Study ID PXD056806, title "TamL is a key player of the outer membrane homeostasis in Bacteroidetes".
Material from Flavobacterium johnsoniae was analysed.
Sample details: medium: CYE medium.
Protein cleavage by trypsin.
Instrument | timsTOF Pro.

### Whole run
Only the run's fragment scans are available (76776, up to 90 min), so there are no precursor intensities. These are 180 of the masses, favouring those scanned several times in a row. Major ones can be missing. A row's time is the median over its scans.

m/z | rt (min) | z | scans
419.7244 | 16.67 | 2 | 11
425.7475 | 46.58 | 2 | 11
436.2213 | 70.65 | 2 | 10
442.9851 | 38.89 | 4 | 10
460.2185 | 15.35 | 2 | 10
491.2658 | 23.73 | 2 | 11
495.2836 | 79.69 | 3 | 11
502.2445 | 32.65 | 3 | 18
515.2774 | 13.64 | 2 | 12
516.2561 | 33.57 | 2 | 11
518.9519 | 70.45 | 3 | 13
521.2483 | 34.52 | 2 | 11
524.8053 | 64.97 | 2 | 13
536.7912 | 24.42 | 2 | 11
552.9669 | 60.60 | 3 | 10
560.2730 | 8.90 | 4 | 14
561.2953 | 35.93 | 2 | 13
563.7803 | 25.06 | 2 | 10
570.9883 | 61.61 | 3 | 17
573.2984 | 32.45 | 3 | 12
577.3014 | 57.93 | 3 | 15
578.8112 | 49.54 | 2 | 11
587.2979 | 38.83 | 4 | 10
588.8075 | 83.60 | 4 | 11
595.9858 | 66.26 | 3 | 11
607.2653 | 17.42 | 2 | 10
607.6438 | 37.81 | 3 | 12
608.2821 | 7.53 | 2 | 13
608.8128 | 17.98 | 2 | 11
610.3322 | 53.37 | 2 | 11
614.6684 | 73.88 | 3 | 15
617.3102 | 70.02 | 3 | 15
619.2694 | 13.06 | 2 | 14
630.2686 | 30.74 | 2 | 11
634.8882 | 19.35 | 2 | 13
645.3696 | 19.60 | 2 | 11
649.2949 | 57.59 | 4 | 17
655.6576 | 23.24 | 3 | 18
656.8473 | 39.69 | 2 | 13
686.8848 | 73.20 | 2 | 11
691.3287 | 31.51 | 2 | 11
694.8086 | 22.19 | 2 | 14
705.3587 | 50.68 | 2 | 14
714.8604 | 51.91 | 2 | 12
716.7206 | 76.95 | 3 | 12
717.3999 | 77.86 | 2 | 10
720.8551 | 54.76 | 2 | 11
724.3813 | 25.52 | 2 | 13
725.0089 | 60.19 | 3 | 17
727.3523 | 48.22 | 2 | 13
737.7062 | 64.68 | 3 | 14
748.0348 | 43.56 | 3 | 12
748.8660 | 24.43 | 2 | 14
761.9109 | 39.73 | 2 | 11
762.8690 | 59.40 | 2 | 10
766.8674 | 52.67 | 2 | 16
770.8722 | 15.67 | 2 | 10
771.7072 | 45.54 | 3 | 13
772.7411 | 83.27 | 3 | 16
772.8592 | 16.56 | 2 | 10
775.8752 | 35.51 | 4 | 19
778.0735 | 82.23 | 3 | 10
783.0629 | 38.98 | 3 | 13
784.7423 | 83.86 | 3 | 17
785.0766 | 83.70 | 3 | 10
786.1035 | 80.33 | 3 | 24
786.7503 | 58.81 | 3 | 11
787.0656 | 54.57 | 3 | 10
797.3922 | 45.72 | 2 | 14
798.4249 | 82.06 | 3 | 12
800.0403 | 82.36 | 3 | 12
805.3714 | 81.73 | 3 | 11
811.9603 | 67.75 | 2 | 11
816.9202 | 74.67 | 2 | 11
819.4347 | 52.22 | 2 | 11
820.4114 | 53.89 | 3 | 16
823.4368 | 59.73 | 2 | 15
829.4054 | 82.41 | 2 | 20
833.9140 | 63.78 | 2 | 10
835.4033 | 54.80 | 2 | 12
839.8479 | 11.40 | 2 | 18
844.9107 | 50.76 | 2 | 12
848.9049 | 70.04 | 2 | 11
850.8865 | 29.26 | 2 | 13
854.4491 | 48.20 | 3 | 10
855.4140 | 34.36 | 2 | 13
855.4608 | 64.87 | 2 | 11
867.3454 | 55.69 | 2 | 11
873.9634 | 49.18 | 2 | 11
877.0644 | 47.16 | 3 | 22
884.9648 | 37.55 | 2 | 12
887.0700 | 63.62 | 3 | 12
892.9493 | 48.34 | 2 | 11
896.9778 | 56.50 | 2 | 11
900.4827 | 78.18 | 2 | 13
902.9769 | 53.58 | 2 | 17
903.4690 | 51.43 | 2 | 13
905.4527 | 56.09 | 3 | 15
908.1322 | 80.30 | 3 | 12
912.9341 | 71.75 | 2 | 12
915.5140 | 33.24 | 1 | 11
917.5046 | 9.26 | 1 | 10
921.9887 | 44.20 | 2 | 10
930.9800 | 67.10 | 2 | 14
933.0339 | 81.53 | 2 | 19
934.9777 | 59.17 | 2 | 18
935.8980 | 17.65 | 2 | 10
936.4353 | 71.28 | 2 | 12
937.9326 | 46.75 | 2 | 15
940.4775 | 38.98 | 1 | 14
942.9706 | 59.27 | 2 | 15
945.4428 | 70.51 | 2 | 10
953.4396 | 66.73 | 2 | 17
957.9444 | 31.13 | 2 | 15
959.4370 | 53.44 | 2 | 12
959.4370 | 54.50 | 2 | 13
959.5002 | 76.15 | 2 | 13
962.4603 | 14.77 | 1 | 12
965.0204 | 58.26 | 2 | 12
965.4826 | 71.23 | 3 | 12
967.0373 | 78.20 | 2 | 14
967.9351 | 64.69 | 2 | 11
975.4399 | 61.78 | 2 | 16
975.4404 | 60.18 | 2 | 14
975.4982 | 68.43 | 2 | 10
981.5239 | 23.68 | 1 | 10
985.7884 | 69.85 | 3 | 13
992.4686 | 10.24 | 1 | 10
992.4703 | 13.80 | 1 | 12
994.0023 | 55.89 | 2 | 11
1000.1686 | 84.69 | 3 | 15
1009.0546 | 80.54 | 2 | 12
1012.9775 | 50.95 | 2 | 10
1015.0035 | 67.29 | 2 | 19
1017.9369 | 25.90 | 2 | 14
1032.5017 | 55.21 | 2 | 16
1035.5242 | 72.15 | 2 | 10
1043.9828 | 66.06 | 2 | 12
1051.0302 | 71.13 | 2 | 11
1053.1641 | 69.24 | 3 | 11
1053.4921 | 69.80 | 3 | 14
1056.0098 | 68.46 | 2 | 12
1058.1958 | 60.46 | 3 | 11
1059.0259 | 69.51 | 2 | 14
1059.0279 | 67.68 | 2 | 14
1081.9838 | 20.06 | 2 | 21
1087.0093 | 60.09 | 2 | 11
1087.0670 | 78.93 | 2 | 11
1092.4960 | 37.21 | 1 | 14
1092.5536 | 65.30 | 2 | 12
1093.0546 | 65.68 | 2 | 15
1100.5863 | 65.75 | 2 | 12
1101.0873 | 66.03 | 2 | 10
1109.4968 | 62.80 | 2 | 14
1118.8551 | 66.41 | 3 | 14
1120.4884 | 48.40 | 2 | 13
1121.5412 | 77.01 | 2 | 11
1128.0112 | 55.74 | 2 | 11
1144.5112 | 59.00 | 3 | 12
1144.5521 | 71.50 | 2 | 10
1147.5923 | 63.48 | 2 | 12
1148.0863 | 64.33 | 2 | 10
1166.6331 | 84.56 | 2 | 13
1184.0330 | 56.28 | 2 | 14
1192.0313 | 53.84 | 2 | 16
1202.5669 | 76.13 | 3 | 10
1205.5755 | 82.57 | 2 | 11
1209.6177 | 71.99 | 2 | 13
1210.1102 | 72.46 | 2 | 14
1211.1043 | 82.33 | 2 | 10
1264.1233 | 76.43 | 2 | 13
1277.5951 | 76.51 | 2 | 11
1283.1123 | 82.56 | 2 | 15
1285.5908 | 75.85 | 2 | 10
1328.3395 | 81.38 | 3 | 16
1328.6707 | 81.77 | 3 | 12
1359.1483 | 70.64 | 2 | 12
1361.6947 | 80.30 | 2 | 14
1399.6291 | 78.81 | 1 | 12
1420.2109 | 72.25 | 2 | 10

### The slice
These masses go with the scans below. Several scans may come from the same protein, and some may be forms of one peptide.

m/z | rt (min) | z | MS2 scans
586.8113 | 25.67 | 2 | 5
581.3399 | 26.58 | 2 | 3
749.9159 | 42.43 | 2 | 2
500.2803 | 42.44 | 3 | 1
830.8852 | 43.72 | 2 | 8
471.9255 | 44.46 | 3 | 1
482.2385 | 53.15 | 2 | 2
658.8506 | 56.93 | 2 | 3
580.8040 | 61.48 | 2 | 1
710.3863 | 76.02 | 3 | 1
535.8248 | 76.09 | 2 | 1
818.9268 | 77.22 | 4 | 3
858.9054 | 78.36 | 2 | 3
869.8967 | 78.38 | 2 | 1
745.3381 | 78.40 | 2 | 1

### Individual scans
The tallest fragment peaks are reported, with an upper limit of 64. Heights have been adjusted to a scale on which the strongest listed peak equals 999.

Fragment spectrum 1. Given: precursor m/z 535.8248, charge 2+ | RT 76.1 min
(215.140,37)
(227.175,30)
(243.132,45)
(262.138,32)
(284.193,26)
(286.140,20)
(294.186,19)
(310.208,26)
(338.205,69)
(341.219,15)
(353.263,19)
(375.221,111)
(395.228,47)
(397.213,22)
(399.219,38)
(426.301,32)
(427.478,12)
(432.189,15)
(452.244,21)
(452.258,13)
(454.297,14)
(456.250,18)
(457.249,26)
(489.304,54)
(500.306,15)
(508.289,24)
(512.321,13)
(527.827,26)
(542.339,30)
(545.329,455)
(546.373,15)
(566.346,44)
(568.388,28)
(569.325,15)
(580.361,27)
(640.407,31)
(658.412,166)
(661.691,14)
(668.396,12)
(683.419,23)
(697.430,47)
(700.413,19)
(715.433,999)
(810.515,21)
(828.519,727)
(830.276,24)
Best match: ELLGLGLLDK (99%)
From: Xaa-Pro aminopeptidase (SAMN05444388_109128, A0A1M5S5B0)
Peak assignments:
y7+ 715.433
y8+ 828.519
y5+ 545.329
y6+ 658.412
y3+ 375.221
b3-H2O+ 338.205
b4-H2O+ 395.228
y7-H2O+ 697.430
b2+ 243.132
a2+ 215.140
y2+ 262.138
y6-H2O+ 640.407
internal LL 227.175
y8-H2O+ 810.515
internal LGLG 341.219

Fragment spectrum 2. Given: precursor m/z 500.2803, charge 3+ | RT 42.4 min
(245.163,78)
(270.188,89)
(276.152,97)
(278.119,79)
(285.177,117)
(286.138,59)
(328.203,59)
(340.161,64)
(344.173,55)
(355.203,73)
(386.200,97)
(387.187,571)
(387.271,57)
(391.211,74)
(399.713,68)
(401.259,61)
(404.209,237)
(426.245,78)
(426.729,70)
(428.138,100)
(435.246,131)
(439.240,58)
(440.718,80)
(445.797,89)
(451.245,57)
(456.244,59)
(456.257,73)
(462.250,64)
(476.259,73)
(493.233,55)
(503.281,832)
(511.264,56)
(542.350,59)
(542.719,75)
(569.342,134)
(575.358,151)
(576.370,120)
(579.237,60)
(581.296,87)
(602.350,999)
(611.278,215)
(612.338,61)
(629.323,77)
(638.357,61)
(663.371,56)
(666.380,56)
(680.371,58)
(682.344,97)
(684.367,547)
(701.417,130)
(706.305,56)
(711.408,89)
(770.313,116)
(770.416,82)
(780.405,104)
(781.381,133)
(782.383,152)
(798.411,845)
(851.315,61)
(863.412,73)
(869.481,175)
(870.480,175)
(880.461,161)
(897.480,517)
Best match: GIRLEDNVVVQEK (99%)
From: Xaa-Pro aminopeptidase (SAMN05444388_109128, A0A1M5S5B0)
Peak assignments:
y5+ 602.350
b7+ 798.411
y4+ 503.281
y3-NH3+ 387.187
b6+ 684.367
b8+ 897.480
y3+ 404.209
a8+ 869.481
a8+ isotope 870.480
b8-NH3+ 880.461
b5+ 569.342
b7-NH3+ 781.381
y6+ 701.417
b5++ 285.177
b7-H2O+ 780.405
y2+ 276.152
y3-H2O+ 386.200
a7+ 770.416
b7++ 399.713
b11++ 612.338
internal VVQE 456.244

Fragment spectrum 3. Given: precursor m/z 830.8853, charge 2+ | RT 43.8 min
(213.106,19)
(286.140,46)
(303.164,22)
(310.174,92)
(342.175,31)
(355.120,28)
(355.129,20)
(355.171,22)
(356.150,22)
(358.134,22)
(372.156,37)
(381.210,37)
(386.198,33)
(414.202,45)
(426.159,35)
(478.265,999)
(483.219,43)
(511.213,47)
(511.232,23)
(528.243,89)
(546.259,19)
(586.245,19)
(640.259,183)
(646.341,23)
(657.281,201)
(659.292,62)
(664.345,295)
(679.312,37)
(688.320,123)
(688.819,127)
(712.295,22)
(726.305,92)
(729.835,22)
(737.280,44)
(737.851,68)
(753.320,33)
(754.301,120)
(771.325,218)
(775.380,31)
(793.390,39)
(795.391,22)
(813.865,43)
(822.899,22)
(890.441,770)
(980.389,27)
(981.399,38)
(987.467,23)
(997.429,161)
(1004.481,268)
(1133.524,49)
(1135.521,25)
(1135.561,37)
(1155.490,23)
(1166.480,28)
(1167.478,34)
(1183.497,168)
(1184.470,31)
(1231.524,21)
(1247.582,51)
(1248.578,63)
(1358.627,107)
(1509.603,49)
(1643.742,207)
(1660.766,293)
Best match: ADVQNENPEWPAYK (99%)
From: Xaa-Pro aminopeptidase (SAMN05444388_109128, A0A1M5S5B0)
Peak assignments:
y4+ 478.265
y7+ 890.441
y5+ 664.345
precursor+ 1660.766
y8+ 1004.481
b7+ 771.325
b6+ 657.281
b6-NH3+ 640.259
b10+ 1183.497
b9+ 997.429
y11++ isotope 688.819
y11++ 688.320
b7-NH3+ 754.301
y2+ 310.174
b5+ 528.243
y12++ 737.851
y10+ isotope 1248.578
y10+ 1247.582
y9+ 1133.524
b5-NH3+ 511.213
b3+ 286.140
b4+ 414.202
y6+ 793.390
y3+ 381.210
y11-H2O++ 679.312
b10-NH3+ isotope 1167.478
b7-H2O+ 753.320
internal VQN 342.175
y6-H2O+ 775.380
b10-NH3+ 1166.480
b9-NH3+ 980.389
y8-NH3+ 987.467
internal NEN 358.134

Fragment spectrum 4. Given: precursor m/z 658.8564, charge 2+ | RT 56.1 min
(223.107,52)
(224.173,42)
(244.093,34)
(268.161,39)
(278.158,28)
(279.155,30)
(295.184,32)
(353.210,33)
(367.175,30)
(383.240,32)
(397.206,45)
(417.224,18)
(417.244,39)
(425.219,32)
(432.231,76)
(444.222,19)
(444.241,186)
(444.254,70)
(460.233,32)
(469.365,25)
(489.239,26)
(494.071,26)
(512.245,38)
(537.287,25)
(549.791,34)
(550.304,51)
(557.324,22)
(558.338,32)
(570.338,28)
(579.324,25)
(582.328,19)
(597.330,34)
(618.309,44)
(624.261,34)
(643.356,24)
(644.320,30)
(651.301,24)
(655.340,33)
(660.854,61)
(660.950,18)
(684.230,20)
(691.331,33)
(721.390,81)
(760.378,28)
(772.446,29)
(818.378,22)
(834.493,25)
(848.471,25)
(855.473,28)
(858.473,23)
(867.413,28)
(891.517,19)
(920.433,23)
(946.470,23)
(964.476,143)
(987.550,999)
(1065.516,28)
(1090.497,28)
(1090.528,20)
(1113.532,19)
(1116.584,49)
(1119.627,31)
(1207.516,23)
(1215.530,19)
Best match: TVEPGIYIPAEK (95%)
From: Xaa-Pro aminopeptidase (SAMN05444388_109128, A0A1M5S5B0)
Peak assignments:
y9+ 987.550
y4+ 444.241
y10+ 1116.584
internal EPGI 397.206
internal PGI 268.161
y7++ 417.244
y10-H2O++ 549.791
b6+ 597.330
b7+ 760.378
b8-H2O+ 855.473
y5+ 557.324

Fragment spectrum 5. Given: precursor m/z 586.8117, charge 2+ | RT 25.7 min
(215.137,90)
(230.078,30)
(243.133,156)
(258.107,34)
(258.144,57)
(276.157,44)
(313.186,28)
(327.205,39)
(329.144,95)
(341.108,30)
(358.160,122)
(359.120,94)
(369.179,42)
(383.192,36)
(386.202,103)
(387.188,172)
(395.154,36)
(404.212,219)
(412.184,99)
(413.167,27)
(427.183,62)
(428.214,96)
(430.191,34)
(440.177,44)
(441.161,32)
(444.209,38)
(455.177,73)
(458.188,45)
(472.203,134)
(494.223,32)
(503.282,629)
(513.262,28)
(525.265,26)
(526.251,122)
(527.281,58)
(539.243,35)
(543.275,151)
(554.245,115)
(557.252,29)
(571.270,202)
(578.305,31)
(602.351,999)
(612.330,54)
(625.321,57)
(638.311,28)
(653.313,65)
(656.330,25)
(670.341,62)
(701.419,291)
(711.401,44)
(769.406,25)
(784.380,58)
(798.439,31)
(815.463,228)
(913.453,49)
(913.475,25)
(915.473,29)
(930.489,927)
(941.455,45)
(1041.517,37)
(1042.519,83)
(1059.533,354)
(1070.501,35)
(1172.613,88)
Relative to scan 2, the neutral mass is about 326.21 Da lighter. Shared peaks include scan 2's y2+, y3+, y4+, y5+ and y6+. Moved by the same mass: that scan's b5+ to 243.133 (b2+ here), b6+ to 358.160 (b3+ here), b7+ to 472.203 (b4+ here), b8+ to 571.270 (b5+ here).
Best match: LEDNVVVQEK (99%)
From: Xaa-Pro aminopeptidase (SAMN05444388_109128, A0A1M5S5B0)
Peak assignments:
y5+ 602.351
y8+ 930.489
y4+ 503.282
y9+ 1059.533
y6+ 701.419
y7+ 815.463
y3+ 404.212
b5+ 571.270
y3-NH3+ 387.188
b2+ 243.133
a5+ 543.275
b4+ 472.203
b3+ 358.160
b5-NH3+ 554.245
y3-H2O+ 386.202
internal DNVV 428.214
internal DNV 329.144
internal EDN 359.120
a2+ 215.137
precursor+ 1172.613
b4-NH3+ 455.177
b6-NH3+ 653.313
b6+ 670.341
y2-H2O+ 258.144
y8-NH3+ 913.453
internal EDNV 458.188
y2+ 276.157
internal VVQ 327.205
a4+ 444.209
y9-H2O+ 1041.517
internal QE 258.107
y7-NH3+ 798.439
internal EDN-H2O 341.108
internal DN 230.078
internal NVV 313.186
b7+ 769.406

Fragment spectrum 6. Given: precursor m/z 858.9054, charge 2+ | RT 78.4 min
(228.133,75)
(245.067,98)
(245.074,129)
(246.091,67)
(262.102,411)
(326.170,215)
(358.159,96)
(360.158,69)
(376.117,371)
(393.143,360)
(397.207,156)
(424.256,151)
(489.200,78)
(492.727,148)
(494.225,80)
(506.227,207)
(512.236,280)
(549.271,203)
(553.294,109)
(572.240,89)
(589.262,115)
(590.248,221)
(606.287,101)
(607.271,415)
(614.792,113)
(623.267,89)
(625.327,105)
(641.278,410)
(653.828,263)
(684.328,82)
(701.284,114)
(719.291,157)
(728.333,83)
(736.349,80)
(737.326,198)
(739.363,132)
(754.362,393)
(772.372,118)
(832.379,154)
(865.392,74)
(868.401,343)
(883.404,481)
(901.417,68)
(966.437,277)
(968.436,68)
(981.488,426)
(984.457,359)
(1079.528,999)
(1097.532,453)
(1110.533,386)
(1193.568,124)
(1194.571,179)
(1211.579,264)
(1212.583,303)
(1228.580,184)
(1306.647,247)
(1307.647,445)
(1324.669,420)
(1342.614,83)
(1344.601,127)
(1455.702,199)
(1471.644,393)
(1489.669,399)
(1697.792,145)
Best match: NIPVEADEIETLMNE (99%)
From: Xaa-Pro aminopeptidase (SAMN05444388_109128, A0A1M5S5B0)
Peak assignments:
b12-NH3+ 1307.647
b9+ 981.488
b12+ 1324.669
y5+ 607.271
y2+ 262.102
internal PVEADE 641.278
y13+ 1489.669
y13-H2O+ 1471.644
b10+ 1110.533
y3-NH3+ 376.117
y3+ 393.143
b8+ 868.401
b11+ isotope 1212.583
internal PVEAD 512.236
b11+ 1211.579
b12-H2O+ 1306.647
y5-NH3+ 590.248
internal PVE 326.170
y4+ 506.227
b13+ 1455.702
b11-H2O+ isotope 1194.571
y6-NH3+ 719.291
internal PVEA 397.207
y7-NH3+ 832.379
b4+ 424.256
b7+ 739.363
y2-NH3+ 245.074
b11-H2O+ 1193.568
y5-H2O+ 589.262
b5+ 553.294
internal DEI 358.159
y4-NH3+ 489.200
b2+ 228.133
internal MN 246.091

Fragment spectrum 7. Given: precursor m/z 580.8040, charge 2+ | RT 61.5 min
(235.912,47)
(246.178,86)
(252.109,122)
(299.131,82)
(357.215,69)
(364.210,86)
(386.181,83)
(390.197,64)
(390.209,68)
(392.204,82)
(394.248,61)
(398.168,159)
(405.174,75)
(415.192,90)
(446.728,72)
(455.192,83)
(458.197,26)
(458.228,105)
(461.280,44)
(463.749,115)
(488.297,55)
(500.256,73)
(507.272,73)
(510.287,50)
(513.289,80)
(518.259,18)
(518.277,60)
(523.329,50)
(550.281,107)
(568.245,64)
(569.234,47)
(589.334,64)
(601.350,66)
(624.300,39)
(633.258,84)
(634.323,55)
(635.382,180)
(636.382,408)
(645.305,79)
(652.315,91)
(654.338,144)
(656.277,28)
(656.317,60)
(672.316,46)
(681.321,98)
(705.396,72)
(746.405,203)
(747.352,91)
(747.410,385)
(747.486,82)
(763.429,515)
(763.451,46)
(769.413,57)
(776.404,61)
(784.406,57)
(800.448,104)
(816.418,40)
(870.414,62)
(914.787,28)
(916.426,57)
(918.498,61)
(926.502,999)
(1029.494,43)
Best match: AYYQFELVK (95%)
From: Starch-binding associating with outer membrane (SAMN05444388_105178, A0A1M5NZ15)
Peak assignments:
y7+ 926.502
y6+ 763.429
y6-NH3+ 746.405
y5+ 635.382
b3+ 398.168
y7++ 463.749
y2+ 246.178
internal YYQ 455.192
internal QFE 405.174
internal FEL 390.197
y4+ 488.297
b5-NH3+ 656.277
internal QFEL 518.259

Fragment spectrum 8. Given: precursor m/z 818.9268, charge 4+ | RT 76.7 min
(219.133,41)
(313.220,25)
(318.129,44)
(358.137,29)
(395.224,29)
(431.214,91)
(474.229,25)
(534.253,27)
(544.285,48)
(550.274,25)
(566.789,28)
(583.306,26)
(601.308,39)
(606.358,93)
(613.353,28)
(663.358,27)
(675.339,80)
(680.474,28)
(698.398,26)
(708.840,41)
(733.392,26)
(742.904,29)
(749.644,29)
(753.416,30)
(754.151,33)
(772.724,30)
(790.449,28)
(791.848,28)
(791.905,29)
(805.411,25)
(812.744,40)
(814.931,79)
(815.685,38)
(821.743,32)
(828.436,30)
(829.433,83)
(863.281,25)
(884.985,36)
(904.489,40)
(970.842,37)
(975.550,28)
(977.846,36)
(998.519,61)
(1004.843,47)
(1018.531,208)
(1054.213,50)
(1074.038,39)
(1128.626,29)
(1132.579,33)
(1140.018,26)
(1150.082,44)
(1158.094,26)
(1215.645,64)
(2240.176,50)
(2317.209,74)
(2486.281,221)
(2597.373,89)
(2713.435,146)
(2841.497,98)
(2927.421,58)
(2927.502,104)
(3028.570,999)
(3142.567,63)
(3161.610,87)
Best match: IMTSELLGLGLLDKADVQNENPEWPAYKK (90%)
From: Xaa-Pro aminopeptidase (SAMN05444388_109128, A0A1M5S5B0)
Peak assignments:
y27+ 3028.570
y8+ 1018.531
y26+ 2927.502
y5+ 606.358
internal TSEL 431.214
b6+ 675.339
y28-NH3+ 3142.567
y19-H2O+ 2240.176
internal TSE 318.129
y24+++ 904.489
y9+ 1132.579
b11+ 1128.626
internal NEN 358.137
y9++ 566.789
y20++ 1158.094

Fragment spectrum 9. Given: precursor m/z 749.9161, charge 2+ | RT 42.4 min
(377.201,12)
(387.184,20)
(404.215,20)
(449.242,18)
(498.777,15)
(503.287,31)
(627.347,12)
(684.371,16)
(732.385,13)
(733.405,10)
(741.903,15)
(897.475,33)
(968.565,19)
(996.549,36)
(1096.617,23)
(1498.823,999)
Same neutral mass as scan 2, in a different charge state and at about the same time. The peaks in common include scan 2's b6+, b8+, y3+ and y4+.
Best match: GIRLEDNVVVQEK (90%)
From: Xaa-Pro aminopeptidase (SAMN05444388_109128, A0A1M5S5B0)
Peak assignments:
precursor+ 1498.823
b9+ 996.549
b8+ 897.475
y4+ 503.287
y3+ 404.215
y3-NH3+ 387.184
b8++ 449.242
b6+ 684.371
b9++ 498.777

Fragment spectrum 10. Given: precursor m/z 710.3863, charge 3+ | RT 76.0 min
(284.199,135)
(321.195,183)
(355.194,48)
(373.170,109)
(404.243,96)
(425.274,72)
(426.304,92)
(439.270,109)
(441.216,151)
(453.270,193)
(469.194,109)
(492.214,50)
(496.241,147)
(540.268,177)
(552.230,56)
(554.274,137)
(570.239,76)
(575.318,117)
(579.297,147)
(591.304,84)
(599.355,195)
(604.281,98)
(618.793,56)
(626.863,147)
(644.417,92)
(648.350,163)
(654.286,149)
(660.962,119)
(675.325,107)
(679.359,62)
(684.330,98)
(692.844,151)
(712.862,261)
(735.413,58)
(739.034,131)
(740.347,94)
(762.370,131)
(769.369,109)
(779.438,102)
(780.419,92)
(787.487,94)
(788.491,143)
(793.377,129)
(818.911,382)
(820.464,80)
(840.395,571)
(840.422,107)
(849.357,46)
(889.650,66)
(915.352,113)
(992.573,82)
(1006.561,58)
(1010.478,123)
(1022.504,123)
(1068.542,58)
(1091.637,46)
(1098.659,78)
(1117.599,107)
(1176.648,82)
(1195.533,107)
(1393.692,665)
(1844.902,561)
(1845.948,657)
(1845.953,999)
Best match: GLIPIIEPEVDIYSADKEK (90%)
From: Fructose-bisphosphate aldolase class 1 (fda, A5FLD7)
Peak assignments:
y12+ 1393.692
y16+ 1845.948
b3+ 284.199
y7+ 840.422
y3+ 404.243
b11+ 1176.648
y9+ 1068.542

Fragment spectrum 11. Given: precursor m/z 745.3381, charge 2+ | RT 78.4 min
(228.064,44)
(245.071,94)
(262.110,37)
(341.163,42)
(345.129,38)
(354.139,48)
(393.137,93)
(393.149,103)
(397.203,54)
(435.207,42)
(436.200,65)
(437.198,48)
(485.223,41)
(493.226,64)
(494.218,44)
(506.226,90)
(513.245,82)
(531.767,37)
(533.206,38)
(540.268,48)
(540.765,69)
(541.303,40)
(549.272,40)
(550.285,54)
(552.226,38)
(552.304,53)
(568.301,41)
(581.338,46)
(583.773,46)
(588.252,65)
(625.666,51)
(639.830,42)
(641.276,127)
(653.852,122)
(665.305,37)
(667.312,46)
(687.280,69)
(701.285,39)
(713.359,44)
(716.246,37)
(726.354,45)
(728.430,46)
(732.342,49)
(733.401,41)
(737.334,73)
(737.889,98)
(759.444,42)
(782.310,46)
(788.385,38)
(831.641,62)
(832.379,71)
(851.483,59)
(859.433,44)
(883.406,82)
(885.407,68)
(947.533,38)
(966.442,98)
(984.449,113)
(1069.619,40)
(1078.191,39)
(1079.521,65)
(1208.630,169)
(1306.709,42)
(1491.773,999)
Against scan 6, this peptide measures about 227.13 Da lighter. The peaks in common include scan 6's y3+ and y4+. Shifted by that mass: scan 6's b8+ to 641.276 (b6+ here), b10+ to 883.406 (b8+ here), b11+ to 984.449 (b9+ here).
Best match: PVEADEIETLMNE (90%)
From: Xaa-Pro aminopeptidase (SAMN05444388_109128, A0A1M5S5B0)
Peak assignments:
b6+ 641.276
b9+ 984.449
y3+ 393.149
b9-H2O+ 966.442
y4+ 506.226
b8+ 883.406
y7-NH3+ 832.379
b10-H2O+ 1079.521
b4+ 397.203
b5-H2O+ 494.218

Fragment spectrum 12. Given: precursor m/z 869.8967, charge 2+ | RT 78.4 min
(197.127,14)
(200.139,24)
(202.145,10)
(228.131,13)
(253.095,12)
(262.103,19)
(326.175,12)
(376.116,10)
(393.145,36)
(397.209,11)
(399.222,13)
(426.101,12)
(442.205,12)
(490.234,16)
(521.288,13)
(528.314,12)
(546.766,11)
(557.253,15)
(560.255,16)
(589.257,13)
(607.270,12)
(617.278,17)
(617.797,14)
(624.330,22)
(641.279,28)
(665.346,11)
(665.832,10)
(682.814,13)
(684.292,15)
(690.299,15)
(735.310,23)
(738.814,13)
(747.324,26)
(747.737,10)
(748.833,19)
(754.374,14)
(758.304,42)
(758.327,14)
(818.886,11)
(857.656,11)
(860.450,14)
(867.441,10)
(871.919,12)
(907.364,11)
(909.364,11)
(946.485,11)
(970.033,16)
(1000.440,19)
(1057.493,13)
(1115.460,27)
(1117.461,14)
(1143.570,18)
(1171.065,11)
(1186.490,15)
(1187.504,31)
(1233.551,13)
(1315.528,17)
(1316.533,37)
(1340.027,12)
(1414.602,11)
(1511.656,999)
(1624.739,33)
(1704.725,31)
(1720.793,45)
Compared with scan 6, the neutral mass is about 21.98 Da heavier. The peaks in common include that scan's b2+, y2+, y3+ and y5+. Shifted by that mass: that scan's b11+ to 1233.551, y13+ to 1511.656.
Best match: NIPVEADEIETLMNE + a sodium ion in place of a proton (+21.982 Da) (site open) (90%)
From: Xaa-Pro aminopeptidase (SAMN05444388_109128, A0A1M5S5B0)
Peak assignments:
y13+ 1511.656
y6+ 758.304
y3+ 393.145
y14+ 1624.739
internal PVEADE 641.279
y9+ 1115.460
a2+ 200.139
b6+ 624.330
y2+ 262.103
y8+ 1000.440
y11+ 1315.528
y10+ 1186.490
internal PV 197.127
y5-H2O+ 589.257
b2+ 228.131
b11+ 1233.551
y5+ 607.270
internal PVEA 397.209
y12+ 1414.602
y3-NH3+ 376.116

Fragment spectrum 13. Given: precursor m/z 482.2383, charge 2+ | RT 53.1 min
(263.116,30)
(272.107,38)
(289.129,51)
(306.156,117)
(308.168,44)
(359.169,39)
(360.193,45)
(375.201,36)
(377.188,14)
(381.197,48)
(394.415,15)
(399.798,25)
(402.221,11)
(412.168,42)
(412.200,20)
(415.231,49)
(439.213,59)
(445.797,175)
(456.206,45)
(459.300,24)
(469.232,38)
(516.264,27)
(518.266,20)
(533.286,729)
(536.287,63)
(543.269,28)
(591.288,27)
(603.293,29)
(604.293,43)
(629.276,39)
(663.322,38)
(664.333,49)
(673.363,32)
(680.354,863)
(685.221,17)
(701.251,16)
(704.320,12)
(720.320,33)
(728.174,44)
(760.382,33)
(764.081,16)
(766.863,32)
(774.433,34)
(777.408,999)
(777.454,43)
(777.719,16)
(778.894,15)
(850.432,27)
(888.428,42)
Best match: GEPFNLMR (99%)
From: Xaa-Pro aminopeptidase (SAMN05444388_109128, A0A1M5S5B0)
Peak assignments:
y6+ 777.408
y5+ 680.354
y4+ 533.286
y2+ 306.156
y2-NH3+ 289.129
y7-H2O+ 888.428
internal PFN 359.169
y5-NH3+ 663.322
internal FNL 375.201
y6-NH3+ 760.382
internal PFNLM 603.293
y4-NH3+ 516.264
y3-NH3+ 402.221

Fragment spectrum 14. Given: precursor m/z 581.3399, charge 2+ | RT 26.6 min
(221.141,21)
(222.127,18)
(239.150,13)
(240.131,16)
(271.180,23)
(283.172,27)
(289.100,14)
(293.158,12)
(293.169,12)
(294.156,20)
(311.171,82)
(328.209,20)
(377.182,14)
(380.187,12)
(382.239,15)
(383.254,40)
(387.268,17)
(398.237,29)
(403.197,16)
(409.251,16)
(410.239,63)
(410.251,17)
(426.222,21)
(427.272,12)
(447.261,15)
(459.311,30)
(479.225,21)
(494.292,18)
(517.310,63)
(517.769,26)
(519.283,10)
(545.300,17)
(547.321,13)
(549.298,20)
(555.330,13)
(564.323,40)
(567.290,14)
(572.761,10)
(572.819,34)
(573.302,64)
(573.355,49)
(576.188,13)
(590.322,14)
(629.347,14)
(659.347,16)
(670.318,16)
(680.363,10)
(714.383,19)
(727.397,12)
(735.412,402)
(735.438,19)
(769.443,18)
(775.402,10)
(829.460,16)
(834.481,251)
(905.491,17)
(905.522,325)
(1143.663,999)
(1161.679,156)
Best match: QKAVYNAVLR (99%)
From: Xaa-Pro aminopeptidase (SAMN05444388_109128, A0A1M5S5B0)
Peak assignments:
y6+ 735.412
y8+ 905.522
y7+ 834.481
b3-NH3+ 311.171
b5-NH3+ 573.302
y9++ 517.310
b4-NH3+ 410.239
precursor-NH3++ 572.819
internal NAVL 398.237
y2-NH3+ 271.180
b9++ 494.292
y3+ 387.268
b2-NH3+ 240.131
b4-H2O+ 409.251
b5+ 590.322
internal VYN 377.182
y5-NH3+ 555.330
b2-H2O+ 239.150
b4+ 427.272
b7+ 775.402

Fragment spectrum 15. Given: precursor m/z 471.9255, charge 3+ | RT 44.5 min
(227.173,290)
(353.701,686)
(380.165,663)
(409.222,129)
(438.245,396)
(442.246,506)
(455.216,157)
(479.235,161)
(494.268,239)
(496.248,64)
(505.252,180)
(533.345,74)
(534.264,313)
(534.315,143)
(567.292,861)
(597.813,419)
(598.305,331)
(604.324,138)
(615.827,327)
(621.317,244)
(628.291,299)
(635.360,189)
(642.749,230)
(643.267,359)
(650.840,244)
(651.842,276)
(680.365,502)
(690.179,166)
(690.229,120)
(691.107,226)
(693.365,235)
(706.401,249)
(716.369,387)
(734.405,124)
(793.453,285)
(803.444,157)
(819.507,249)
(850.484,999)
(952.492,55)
Best match: LAQNHGLIASFSR (99%)
From: Fructose-bisphosphate aldolase class 1 (fda, A5FLD7)
Peak assignments:
y8+ 850.484
y5+ 567.292
y6+ 680.365
y7+ 793.453
a7+ 706.401
b6+ 621.317
y12++ 650.840
y9++ 494.268
y3+ 409.222
b7+ 734.405
y4+ 496.248

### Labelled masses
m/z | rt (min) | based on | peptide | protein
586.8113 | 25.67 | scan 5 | LEDNVVVQEK | Xaa-Pro aminopeptidase (A0A1M5S5B0)
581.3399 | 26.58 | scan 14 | QKAVYNAVLR | Xaa-Pro aminopeptidase (A0A1M5S5B0)
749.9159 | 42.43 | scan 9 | GIRLEDNVVVQEK | Xaa-Pro aminopeptidase (A0A1M5S5B0)
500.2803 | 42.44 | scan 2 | GIRLEDNVVVQEK | Xaa-Pro aminopeptidase (A0A1M5S5B0)
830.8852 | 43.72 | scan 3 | ADVQNENPEWPAYK | Xaa-Pro aminopeptidase (A0A1M5S5B0)
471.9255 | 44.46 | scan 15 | LAQNHGLIASFSR | fda
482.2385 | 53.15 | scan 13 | GEPFNLMR | Xaa-Pro aminopeptidase (A0A1M5S5B0)
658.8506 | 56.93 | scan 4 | TVEPGIYIPAEK | Xaa-Pro aminopeptidase (A0A1M5S5B0)
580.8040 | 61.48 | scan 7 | AYYQFELVK | Starch-binding associating with outer membrane (A0A1M5NZ15)
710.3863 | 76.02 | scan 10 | GLIPIIEPEVDIYSADKEK | fda
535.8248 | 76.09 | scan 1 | ELLGLGLLDK | Xaa-Pro aminopeptidase (A0A1M5S5B0)
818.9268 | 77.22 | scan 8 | IMTSELLGLGLLDKADVQNENPEWPAYKK | Xaa-Pro aminopeptidase (A0A1M5S5B0)
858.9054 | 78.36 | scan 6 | NIPVEADEIETLMNE | Xaa-Pro aminopeptidase (A0A1M5S5B0)
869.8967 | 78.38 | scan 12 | NIPVEADEIETLMNE, carrying a sodium ion in place of a proton (+21.982 Da) at an undetermined site | Xaa-Pro aminopeptidase (A0A1M5S5B0)
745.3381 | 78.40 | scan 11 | PVEADEIETLMNE | Xaa-Pro aminopeptidase (A0A1M5S5B0)

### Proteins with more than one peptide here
- Scans 1, 2, 3, 4, 5, 6, 8, 9, 11, 12, 13 and 14: 10 peptides of Xaa-Pro aminopeptidase (SAMN05444388_109128, A0A1M5S5B0). These scans cover residues 289-298, 323-351, 382-393 and 395-430 of its 430 residues.
- Scans 10 and 15: 2 peptides of Fructose-bisphosphate aldolase class 1 (fda, A5FLD7). These scans cover residues 173-191 and 254-266 of its 298 residues.